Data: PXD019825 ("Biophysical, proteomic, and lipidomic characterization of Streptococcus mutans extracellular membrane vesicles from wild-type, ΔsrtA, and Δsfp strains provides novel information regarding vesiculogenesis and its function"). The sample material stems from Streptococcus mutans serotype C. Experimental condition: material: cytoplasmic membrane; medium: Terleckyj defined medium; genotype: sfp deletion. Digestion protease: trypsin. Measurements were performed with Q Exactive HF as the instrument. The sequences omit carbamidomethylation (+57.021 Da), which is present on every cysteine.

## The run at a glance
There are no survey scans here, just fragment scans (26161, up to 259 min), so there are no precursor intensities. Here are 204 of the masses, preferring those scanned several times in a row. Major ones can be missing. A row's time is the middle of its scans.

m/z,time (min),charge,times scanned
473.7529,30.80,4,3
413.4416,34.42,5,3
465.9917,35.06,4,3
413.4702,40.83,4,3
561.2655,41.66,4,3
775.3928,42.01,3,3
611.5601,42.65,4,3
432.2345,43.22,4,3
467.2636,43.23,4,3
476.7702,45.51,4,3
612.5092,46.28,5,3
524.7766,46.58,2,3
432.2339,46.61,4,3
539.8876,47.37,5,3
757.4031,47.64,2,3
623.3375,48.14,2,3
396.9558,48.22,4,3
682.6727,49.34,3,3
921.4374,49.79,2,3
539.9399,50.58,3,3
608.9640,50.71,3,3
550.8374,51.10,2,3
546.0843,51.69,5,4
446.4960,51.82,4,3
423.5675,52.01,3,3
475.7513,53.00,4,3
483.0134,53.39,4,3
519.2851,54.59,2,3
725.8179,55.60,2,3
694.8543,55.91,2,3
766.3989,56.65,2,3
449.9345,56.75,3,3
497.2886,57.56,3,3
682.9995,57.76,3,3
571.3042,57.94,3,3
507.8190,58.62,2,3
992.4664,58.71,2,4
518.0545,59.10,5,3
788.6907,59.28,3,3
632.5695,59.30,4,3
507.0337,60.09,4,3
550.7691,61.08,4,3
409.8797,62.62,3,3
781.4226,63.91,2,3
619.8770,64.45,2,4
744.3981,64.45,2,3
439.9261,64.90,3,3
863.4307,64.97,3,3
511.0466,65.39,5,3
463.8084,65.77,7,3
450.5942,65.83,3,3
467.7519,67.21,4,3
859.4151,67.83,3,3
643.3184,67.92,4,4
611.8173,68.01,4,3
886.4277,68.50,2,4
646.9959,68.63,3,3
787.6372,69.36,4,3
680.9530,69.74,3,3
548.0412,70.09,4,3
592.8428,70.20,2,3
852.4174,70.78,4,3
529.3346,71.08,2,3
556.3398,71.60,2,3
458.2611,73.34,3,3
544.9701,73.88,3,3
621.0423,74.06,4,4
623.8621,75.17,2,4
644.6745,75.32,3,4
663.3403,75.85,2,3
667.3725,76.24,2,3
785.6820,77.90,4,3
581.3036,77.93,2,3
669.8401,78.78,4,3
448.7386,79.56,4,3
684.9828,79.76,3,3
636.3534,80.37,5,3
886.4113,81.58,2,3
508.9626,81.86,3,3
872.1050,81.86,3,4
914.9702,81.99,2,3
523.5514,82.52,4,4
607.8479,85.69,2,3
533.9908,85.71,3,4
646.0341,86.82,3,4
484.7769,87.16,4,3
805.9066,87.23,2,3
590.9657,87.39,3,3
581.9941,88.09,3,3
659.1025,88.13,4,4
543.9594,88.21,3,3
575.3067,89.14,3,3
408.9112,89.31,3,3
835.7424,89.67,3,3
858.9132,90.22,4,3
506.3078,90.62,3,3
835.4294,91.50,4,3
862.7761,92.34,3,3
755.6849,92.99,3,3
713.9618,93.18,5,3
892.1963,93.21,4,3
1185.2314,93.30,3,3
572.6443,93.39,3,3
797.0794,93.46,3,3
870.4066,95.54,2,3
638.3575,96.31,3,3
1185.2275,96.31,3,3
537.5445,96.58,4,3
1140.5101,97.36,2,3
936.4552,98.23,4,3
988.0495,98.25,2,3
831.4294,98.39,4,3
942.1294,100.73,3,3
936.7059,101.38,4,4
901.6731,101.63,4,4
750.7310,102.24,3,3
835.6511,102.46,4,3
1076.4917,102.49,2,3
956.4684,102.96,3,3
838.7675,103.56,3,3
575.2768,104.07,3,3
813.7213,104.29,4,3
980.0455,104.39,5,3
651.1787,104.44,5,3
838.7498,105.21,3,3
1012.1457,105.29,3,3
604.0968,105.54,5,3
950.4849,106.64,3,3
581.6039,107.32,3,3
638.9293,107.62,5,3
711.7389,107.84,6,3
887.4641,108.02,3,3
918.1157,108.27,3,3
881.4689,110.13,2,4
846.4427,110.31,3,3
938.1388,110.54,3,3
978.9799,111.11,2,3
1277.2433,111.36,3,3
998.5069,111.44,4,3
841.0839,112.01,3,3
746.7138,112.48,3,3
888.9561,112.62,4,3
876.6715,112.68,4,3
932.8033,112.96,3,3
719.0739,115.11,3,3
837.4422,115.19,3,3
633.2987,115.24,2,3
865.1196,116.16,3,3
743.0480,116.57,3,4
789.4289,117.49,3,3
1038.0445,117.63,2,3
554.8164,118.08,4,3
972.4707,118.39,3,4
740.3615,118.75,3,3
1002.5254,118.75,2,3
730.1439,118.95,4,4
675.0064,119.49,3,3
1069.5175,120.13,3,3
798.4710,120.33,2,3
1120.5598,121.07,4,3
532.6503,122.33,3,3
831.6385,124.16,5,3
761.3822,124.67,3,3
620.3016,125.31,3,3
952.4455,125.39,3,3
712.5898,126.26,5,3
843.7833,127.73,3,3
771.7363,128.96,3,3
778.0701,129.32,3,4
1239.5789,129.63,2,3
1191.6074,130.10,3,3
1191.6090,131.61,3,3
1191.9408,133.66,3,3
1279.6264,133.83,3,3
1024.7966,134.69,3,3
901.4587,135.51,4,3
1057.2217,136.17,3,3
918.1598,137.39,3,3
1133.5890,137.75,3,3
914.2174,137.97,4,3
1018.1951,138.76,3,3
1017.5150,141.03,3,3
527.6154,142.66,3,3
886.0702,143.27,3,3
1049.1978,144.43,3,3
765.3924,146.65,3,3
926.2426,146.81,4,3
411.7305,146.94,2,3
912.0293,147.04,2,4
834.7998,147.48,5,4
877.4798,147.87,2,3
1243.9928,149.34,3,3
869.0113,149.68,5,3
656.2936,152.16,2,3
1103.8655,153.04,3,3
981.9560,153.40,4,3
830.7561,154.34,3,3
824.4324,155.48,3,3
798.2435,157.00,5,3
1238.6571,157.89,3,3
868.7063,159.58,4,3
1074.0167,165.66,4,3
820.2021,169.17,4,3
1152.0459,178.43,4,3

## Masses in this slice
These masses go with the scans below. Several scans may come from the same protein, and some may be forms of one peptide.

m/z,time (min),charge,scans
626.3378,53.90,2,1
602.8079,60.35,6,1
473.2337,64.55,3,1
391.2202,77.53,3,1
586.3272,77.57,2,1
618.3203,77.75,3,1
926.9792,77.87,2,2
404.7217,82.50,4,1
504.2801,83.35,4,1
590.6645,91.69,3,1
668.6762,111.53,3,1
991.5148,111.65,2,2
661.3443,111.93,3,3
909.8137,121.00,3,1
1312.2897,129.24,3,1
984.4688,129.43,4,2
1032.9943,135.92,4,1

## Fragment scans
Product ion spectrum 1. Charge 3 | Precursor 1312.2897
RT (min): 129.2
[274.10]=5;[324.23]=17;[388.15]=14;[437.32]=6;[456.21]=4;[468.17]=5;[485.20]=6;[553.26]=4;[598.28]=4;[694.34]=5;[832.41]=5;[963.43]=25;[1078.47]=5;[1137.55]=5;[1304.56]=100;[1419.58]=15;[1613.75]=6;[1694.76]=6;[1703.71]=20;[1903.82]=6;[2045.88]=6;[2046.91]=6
Likeliest peptide: SDANPILLIDENEVTAGHAASIGQVDPEDMYYLMSR, 90%
Protein: ABC transporter, membrane protein (SMU_248, Q8DW31)
Annotated peaks: 274.10: b3, 324.23: internal-PIL, 388.15: b4, 468.17: b5-NH3, 485.20: b5, 598.28: b6, 694.34: b7-NH3, 832.41: y6, 963.43: y7, 1078.47: y8, 1304.56: y10, 1419.58: y11, 1703.71: y14, 1903.82: y16

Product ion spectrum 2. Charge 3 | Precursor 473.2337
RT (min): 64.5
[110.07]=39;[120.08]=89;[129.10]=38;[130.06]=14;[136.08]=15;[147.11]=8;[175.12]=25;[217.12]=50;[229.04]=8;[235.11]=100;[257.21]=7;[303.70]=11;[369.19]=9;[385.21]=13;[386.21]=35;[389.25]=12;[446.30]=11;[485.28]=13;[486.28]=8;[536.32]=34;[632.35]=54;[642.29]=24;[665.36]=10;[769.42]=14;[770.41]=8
Likeliest peptide: DFDGTLHFVPNR, 90%
Protein: Mechanosensitive ion channel family protein (IGS65_008080, A0AAX1K2B6)
Annotated peaks: 110.07: immonium H, 120.08: immonium F, 175.12: y1, 235.11: a2, 369.19: y3-NH3, 385.21: y6^2, 386.21: y3, 485.28: y4, 632.35: y5

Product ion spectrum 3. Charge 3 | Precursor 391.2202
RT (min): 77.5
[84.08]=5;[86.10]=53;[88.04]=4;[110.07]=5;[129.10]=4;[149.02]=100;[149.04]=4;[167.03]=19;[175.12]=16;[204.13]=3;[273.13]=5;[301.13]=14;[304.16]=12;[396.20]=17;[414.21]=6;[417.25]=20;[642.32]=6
Likeliest peptide: HYLLDILER, 99%
Protein: Tryptophan--tRNA ligase (trpS, Q8DRR1)
Annotated peaks: 86.10: immonium L/I, 88.04: immonium D, 110.07: immonium H, 175.12: y1, 273.13: a2, 301.13: b2, 304.16: y2, 396.20: b3-H2O, 414.21: b3, 417.25: y3, 642.32: b5

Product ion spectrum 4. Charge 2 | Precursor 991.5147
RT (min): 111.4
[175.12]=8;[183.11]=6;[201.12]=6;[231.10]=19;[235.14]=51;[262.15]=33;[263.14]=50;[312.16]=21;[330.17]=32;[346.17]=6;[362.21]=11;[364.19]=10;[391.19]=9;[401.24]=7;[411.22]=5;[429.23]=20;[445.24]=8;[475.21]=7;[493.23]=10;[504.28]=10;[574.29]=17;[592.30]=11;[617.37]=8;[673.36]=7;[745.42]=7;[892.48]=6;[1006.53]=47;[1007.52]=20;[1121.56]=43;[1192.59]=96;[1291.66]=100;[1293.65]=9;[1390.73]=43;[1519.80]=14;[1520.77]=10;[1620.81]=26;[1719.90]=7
Likeliest peptide: VYVTEVVADNFQILESR, 99%
Protein: Single-stranded DNA-binding protein (ssb, Q8DSD8)
Annotated peaks: 175.12: y1, 183.11: internal-VT-H2O, 201.12: internal-VT, 231.10: internal-TE, 235.14: a2, 262.15: y2, 263.14: b2, 312.16: internal-VTE-H2O, 330.17: internal-VTE, 346.17: internal-YVT-H2O, 362.21: b3, 364.19: internal-YVT, 391.19: y3, 429.23: internal-VTEV, 445.24: b4-H2O, 493.23: internal-YVTE, 504.28: y4, 574.29: b5-H2O, 592.30: b5, 617.37: y5, 673.36: b6-H2O, 745.42: y6, 892.48: y7, 1006.53: y8, 1121.56: y9, 1192.59: y10, 1291.66: y11, 1390.73: y12, 1519.80: y13, 1620.81: y14, 1719.90: y15

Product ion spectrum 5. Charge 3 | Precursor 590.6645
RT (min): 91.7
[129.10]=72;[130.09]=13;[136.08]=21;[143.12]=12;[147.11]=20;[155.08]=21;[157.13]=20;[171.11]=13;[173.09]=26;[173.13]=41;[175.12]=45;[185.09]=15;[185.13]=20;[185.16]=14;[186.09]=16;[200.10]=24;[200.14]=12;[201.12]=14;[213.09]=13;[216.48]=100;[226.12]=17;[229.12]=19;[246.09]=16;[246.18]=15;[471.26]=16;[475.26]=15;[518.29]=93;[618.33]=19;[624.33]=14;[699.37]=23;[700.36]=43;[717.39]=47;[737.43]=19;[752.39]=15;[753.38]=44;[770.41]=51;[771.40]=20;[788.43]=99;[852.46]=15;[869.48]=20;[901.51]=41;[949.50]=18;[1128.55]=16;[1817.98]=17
Likeliest peptide: ATANIAVEVLAQAGSQVK, 99%
Protein: ABC transporter, membrane protein (SMU_248, Q8DW31)
Annotated peaks: 129.10: y1-H2O, 130.09: y1-NH3, 143.12: internal-AV-CO, 147.11: y1, 155.08: b2-H2O, 157.13: internal-IA-CO, 171.11: internal-AV, 173.09: b2, 185.13: internal-IA, 186.09: internal-AN, 200.10: internal-AQ, 201.12: internal-VE-CO, 226.12: b3-H2O, 229.12: internal-VE, 246.18: y2, 471.26: b5, 518.29: y5, 624.33: b7-NH3, 699.37: y7-H2O, 700.36: y7-NH3, 717.39: y7, 752.39: b8-H2O, 753.38: b8-NH3, 770.41: b8, 771.40: y8-NH3, 788.43: y8, 852.46: b9-NH3, 869.48: b9, 901.51: y9

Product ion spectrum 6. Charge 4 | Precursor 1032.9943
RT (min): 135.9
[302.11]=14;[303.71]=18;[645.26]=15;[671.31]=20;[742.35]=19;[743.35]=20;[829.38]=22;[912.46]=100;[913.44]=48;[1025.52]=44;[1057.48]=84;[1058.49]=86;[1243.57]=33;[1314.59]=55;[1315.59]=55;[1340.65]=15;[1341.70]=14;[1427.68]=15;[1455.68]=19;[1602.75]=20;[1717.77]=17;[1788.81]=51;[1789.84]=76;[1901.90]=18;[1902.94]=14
Likeliest peptide: GRLDNDASIDWALGVMNEGNVIADFDSDLIGNGSHAELK, 90%
Protein: ABC transporter, membrane protein (SMU_248, Q8DW31)
Annotated peaks: 671.31: b6, 742.35: b7, 829.38: b8, 912.46: y9, 1025.52: y10, 1057.48: b10, 1058.49: b10+i, 1243.57: b11, 1314.59: b12, 1315.59: b12+i, 1340.65: y13, 1427.68: b13, 1455.68: y14, 1602.75: y15, 1717.77: y16, 1788.81: y17, 1901.90: y18

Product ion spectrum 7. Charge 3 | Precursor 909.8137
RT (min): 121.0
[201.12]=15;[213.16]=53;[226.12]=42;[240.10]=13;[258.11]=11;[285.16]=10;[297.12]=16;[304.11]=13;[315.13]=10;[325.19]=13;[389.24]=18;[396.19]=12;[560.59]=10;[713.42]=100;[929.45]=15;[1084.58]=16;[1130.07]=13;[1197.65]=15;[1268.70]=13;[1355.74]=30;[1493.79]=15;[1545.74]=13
Likeliest peptide: LVEQGVVFTDFHSALEEIPQVIEK, 90%
Protein: ABC transporter, membrane protein (SMU_248, Q8DW31)
Annotated peaks: 213.16: b2, 226.12: internal-PQ, 240.10: internal-EQ-H2O, 258.11: internal-EQ, 297.12: internal-EQG-H2O, 315.13: internal-EQG, 325.19: internal-PQV, 389.24: y3, 713.42: y6, 1084.58: y9, 1197.65: y10, 1268.70: y11, 1355.74: y12

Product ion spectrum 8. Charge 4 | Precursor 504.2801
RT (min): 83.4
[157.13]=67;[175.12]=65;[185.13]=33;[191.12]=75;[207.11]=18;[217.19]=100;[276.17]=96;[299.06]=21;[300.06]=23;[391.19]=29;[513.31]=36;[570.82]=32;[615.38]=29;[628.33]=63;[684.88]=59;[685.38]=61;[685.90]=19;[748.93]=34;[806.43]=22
Likeliest peptide: LAAFDKIDDLELPRIER, 99%
Protein: ABC transporter, membrane protein (SMU_248, Q8DW31)
Annotated peaks: 157.13: a2, 175.12: y1, 185.13: b2, 391.19: internal-FDK, 513.31: y8^2, 570.82: y9^2, 628.33: y10^2, 684.88: y11^2, 685.38: y11^2+i, 748.93: y12^2, 806.43: y13^2

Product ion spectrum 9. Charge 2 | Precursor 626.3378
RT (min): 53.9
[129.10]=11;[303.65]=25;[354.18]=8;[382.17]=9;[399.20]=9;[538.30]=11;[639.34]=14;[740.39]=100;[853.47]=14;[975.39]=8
Likeliest peptide: LGNNITTYISR, 90%
Protein: ABC transporter, membrane protein (SMU_248, Q8DW31)
Annotated peaks: 382.17: b4-NH3, 399.20: b4, 538.30: y4, 639.34: y5, 740.39: y6, 853.47: y7

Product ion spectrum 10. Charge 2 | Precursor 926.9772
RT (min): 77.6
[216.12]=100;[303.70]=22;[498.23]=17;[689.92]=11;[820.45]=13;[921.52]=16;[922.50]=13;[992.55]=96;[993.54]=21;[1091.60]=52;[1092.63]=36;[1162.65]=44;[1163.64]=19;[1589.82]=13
Likeliest peptide: YTPSNQAVATFTLAVNR, 90%
Protein: Single-stranded DNA-binding protein (ssb, Q8DSD8)
Annotated peaks: 820.45: y7, 921.52: y8, 992.55: y9, 1091.60: y10, 1162.65: y11

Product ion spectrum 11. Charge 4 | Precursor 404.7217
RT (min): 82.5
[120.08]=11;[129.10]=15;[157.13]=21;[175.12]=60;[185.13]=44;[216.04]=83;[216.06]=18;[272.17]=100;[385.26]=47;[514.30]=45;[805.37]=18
Likeliest peptide: LAAFDKIDDLELPR, 90%
Protein: ABC transporter, membrane protein (SMU_248, Q8DW31)
Annotated peaks: 120.08: immonium F, 157.13: a2, 175.12: y1, 185.13: b2, 272.17: y2, 385.26: y3, 514.30: y4

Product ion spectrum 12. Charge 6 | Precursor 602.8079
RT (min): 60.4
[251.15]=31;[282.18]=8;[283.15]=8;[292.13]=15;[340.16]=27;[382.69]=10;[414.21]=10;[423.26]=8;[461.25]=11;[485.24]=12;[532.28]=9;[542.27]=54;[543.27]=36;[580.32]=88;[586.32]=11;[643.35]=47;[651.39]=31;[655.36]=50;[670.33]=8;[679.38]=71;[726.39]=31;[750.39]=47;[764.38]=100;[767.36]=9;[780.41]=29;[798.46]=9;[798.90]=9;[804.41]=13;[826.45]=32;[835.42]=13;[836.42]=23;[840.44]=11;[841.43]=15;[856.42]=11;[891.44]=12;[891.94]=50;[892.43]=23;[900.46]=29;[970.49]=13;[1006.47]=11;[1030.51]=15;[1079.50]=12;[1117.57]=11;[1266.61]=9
Likeliest peptide: [Acetyl]-NTRQLLAIEYLNQFGEDIIFKNSYEFYIK, 90%
Protein: Uncharacterized protein (IGS65_004455, A0AAX1K4R6)
Annotated peaks: 414.21: b3, 423.26: y3, 542.27: b4, 655.36: b5, 679.38: b11^2, 726.39: y11^2, 840.44: y13^2

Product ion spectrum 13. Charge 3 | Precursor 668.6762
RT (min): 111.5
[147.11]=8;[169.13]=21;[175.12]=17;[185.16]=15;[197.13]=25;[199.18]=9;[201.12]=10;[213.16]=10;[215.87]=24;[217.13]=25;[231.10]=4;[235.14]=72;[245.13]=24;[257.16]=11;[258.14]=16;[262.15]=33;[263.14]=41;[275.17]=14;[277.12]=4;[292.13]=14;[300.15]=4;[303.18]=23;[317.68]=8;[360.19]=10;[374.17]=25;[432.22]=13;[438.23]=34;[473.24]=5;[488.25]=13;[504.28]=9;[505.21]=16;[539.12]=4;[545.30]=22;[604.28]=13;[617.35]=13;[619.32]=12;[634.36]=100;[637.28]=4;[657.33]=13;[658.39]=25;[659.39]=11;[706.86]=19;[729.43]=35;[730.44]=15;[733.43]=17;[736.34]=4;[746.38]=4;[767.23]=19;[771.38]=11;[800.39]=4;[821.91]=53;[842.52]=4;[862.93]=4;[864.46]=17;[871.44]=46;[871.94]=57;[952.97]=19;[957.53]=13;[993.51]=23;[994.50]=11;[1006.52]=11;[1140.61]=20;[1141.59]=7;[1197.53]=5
Relative to scan 4, the neutral mass is about 21.99 Da heavier. The peaks in common include scan 4's b2, y1, y2, y4 and y8.
Likeliest peptide: VYVTEVVADNFQILESR, carrying a sodium ion in place of a proton (+21.982 Da) at an undetermined site, 90%
Protein: Single-stranded DNA-binding protein (ssb, Q8DSD8)
Annotated peaks: 175.12: y1, 235.14: a2, 245.13: b2-H2O, 262.15: y2, 263.14: b2, 374.17: y3-NH3, 438.23: y7-NH3^2, 504.28: y4, 657.33: y11^2, 706.86: y12^2, 771.38: y13^2, 821.91: y14^2, 862.93: y15-NH3^2, 871.44: y15^2, 871.94: y15^2+i, 952.97: y16^2, 1006.52: y8

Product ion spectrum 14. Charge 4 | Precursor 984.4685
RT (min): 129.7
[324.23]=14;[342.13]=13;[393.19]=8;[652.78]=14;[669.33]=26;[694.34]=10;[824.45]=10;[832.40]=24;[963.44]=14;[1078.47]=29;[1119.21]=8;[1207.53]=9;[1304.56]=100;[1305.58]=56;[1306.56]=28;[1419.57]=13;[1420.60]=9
The same neutral mass as scan 1, at another charge and at about the same time. Recurring here: scan 1's y6, y7, y8, y10 and y11.
Likeliest peptide: SDANPILLIDENEVTAGHAASIGQVDPEDMYYLMSR, 90%
Protein: ABC transporter, membrane protein (SMU_248, Q8DW31)
Annotated peaks: 324.23: internal-PIL, 342.13: internal-DPE, 393.19: y3, 652.78: y10^2, 669.33: y5, 694.34: b7-NH3, 824.45: b8, 832.40: y6, 963.44: y7, 1078.47: y8, 1304.56: y10, 1419.57: y11

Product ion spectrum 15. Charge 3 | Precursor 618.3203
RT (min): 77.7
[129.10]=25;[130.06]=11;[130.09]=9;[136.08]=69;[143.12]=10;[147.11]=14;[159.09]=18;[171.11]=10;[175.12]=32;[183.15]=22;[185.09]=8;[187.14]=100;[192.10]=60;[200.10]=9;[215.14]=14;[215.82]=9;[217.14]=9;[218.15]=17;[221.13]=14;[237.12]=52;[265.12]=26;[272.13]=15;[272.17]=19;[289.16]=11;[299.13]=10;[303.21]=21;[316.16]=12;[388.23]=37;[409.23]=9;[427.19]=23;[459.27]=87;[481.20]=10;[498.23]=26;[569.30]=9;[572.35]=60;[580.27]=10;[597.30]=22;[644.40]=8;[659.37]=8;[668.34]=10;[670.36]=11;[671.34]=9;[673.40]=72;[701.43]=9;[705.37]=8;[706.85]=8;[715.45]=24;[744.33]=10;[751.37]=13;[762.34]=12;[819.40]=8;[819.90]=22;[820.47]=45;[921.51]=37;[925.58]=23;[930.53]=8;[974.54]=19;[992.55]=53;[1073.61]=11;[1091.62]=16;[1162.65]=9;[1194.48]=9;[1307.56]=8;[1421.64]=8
Same neutral mass as scan 10, in a different charge state and at about the same time. The peaks in common include scan 10's y7, y8, y9, y10 and y11.
Likeliest peptide: YTPSNQAVATFTLAVNR, 99%
Protein: Single-stranded DNA-binding protein (ssb, Q8DSD8)
Annotated peaks: 136.08: immonium Y, 143.12: internal-AV-CO, 171.11: internal-AV, 175.12: y1, 185.09: internal-PS, 187.14: internal-TL-CO, 200.10: internal-QA, 215.14: internal-TL, 237.12: a2, 265.12: b2, 272.13: y2-NH3, 289.16: y2, 299.13: internal-PSN, 388.23: y3, 427.19: internal-PSNQ, 459.27: y4, 498.23: internal-PSNQA, 572.35: y5, 597.30: internal-PSNQAV, 673.40: y6, 744.33: b7-H2O, 762.34: b7, 820.47: y7, 921.51: y8, 974.54: y9-H2O, 992.55: y9, 1073.61: y10-H2O, 1091.62: y10, 1162.65: y11

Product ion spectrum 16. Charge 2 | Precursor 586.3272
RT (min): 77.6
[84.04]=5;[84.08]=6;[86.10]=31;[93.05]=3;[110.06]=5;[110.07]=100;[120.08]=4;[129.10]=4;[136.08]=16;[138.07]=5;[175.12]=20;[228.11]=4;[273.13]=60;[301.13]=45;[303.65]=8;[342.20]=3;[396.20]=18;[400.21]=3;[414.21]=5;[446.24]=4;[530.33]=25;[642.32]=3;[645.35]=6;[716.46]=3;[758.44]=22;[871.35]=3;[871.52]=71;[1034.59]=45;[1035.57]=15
The same neutral mass as scan 3, in a different charge state and at about the same time. The peaks in common include scan 3's b2, b3, b5 and y1.
Likeliest peptide: HYLLDILER, 99%
Protein: Tryptophan--tRNA ligase (trpS, Q8DRR1)
Annotated peaks: 84.04: immonium E-H2O, 86.10: immonium L/I, 110.07: immonium H, 136.08: immonium Y, 175.12: y1, 273.13: a2, 301.13: b2, 342.20: internal-LLD, 396.20: b3-H2O, 414.21: b3, 530.33: y4, 642.32: b5, 645.35: y5, 758.44: y6, 871.52: y7, 1034.59: y8

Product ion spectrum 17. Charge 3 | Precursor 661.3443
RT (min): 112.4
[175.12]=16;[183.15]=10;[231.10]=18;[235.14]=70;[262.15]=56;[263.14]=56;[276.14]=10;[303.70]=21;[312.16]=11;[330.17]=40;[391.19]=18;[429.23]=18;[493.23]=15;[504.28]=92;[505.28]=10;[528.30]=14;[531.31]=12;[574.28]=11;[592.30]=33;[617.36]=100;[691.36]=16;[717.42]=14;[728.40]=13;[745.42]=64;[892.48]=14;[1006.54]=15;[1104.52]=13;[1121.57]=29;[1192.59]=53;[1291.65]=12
Same neutral mass as scan 4, at another charge. Shared peaks include that scan's y4, y5, y6, y7, y8, y9, y10 and y11.
Likeliest peptide: VYVTEVVADNFQILESR, 99%
Protein: Single-stranded DNA-binding protein (ssb, Q8DSD8)
Annotated peaks: 175.12: y1, 231.10: internal-TE, 235.14: a2, 262.15: y2, 263.14: b2, 276.14: internal-FQ, 312.16: internal-VTE-H2O, 330.17: internal-VTE, 391.19: y3, 429.23: internal-VTEV, 493.23: internal-YVTE, 504.28: y4, 574.28: b5-H2O, 592.30: b5, 617.36: y5, 691.36: b6, 728.40: y6-NH3, 745.42: y6, 892.48: y7, 1006.54: y8, 1104.52: y9-NH3, 1121.57: y9, 1192.59: y10, 1291.65: y11

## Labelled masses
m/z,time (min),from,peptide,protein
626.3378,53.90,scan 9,LGNNITTYISR,"ABC transporter, membrane protein (Q8DW31)"
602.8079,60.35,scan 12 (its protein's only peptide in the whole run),[Acetyl]-NTRQLLAIEYLNQFGEDIIFKNSYEFYIK,Uncharacterized protein (A0AAX1K4R6) (rests on one peptide)
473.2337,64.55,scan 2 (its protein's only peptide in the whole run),DFDGTLHFVPNR,Mechanosensitive ion channel family protein (A0AAX1K2B6) (rests on one peptide)
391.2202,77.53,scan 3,HYLLDILER,trpS
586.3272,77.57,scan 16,HYLLDILER,trpS
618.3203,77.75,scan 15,YTPSNQAVATFTLAVNR,ssb
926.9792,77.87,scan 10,YTPSNQAVATFTLAVNR,ssb
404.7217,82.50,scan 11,LAAFDKIDDLELPR,"ABC transporter, membrane protein (Q8DW31)"
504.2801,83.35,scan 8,LAAFDKIDDLELPRIER,"ABC transporter, membrane protein (Q8DW31)"
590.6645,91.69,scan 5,ATANIAVEVLAQAGSQVK,"ABC transporter, membrane protein (Q8DW31)"
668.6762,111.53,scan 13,VYVTEVVADNFQILESR + a sodium ion in place of a proton (+21.982 Da) (site open),ssb
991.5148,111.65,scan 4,VYVTEVVADNFQILESR,ssb
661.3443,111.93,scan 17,VYVTEVVADNFQILESR,ssb
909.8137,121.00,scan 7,LVEQGVVFTDFHSALEEIPQVIEK,"ABC transporter, membrane protein (Q8DW31)"
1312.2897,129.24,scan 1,SDANPILLIDENEVTAGHAASIGQVDPEDMYYLMSR,"ABC transporter, membrane protein (Q8DW31)"
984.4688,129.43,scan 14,SDANPILLIDENEVTAGHAASIGQVDPEDMYYLMSR,"ABC transporter, membrane protein (Q8DW31)"
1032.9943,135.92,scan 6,GRLDNDASIDWALGVMNEGNVIADFDSDLIGNGSHAELK,"ABC transporter, membrane protein (Q8DW31)"

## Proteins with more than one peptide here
- Scans 1, 5, 6, 7, 8, 9, 11 and 14: 7 peptides of ABC transporter, membrane protein (SMU_248, Q8DW31). These scans cover residues 24-40, 90-113, 196-213, 220-230, 232-270 and 342-377 of its 420 residues.
- Scans 4, 10, 13, 15 and 17: 2 peptides of Single-stranded DNA-binding protein (ssb, Q8DSD8). These scans cover residues 19-35 and 90-106 of its 164 residues.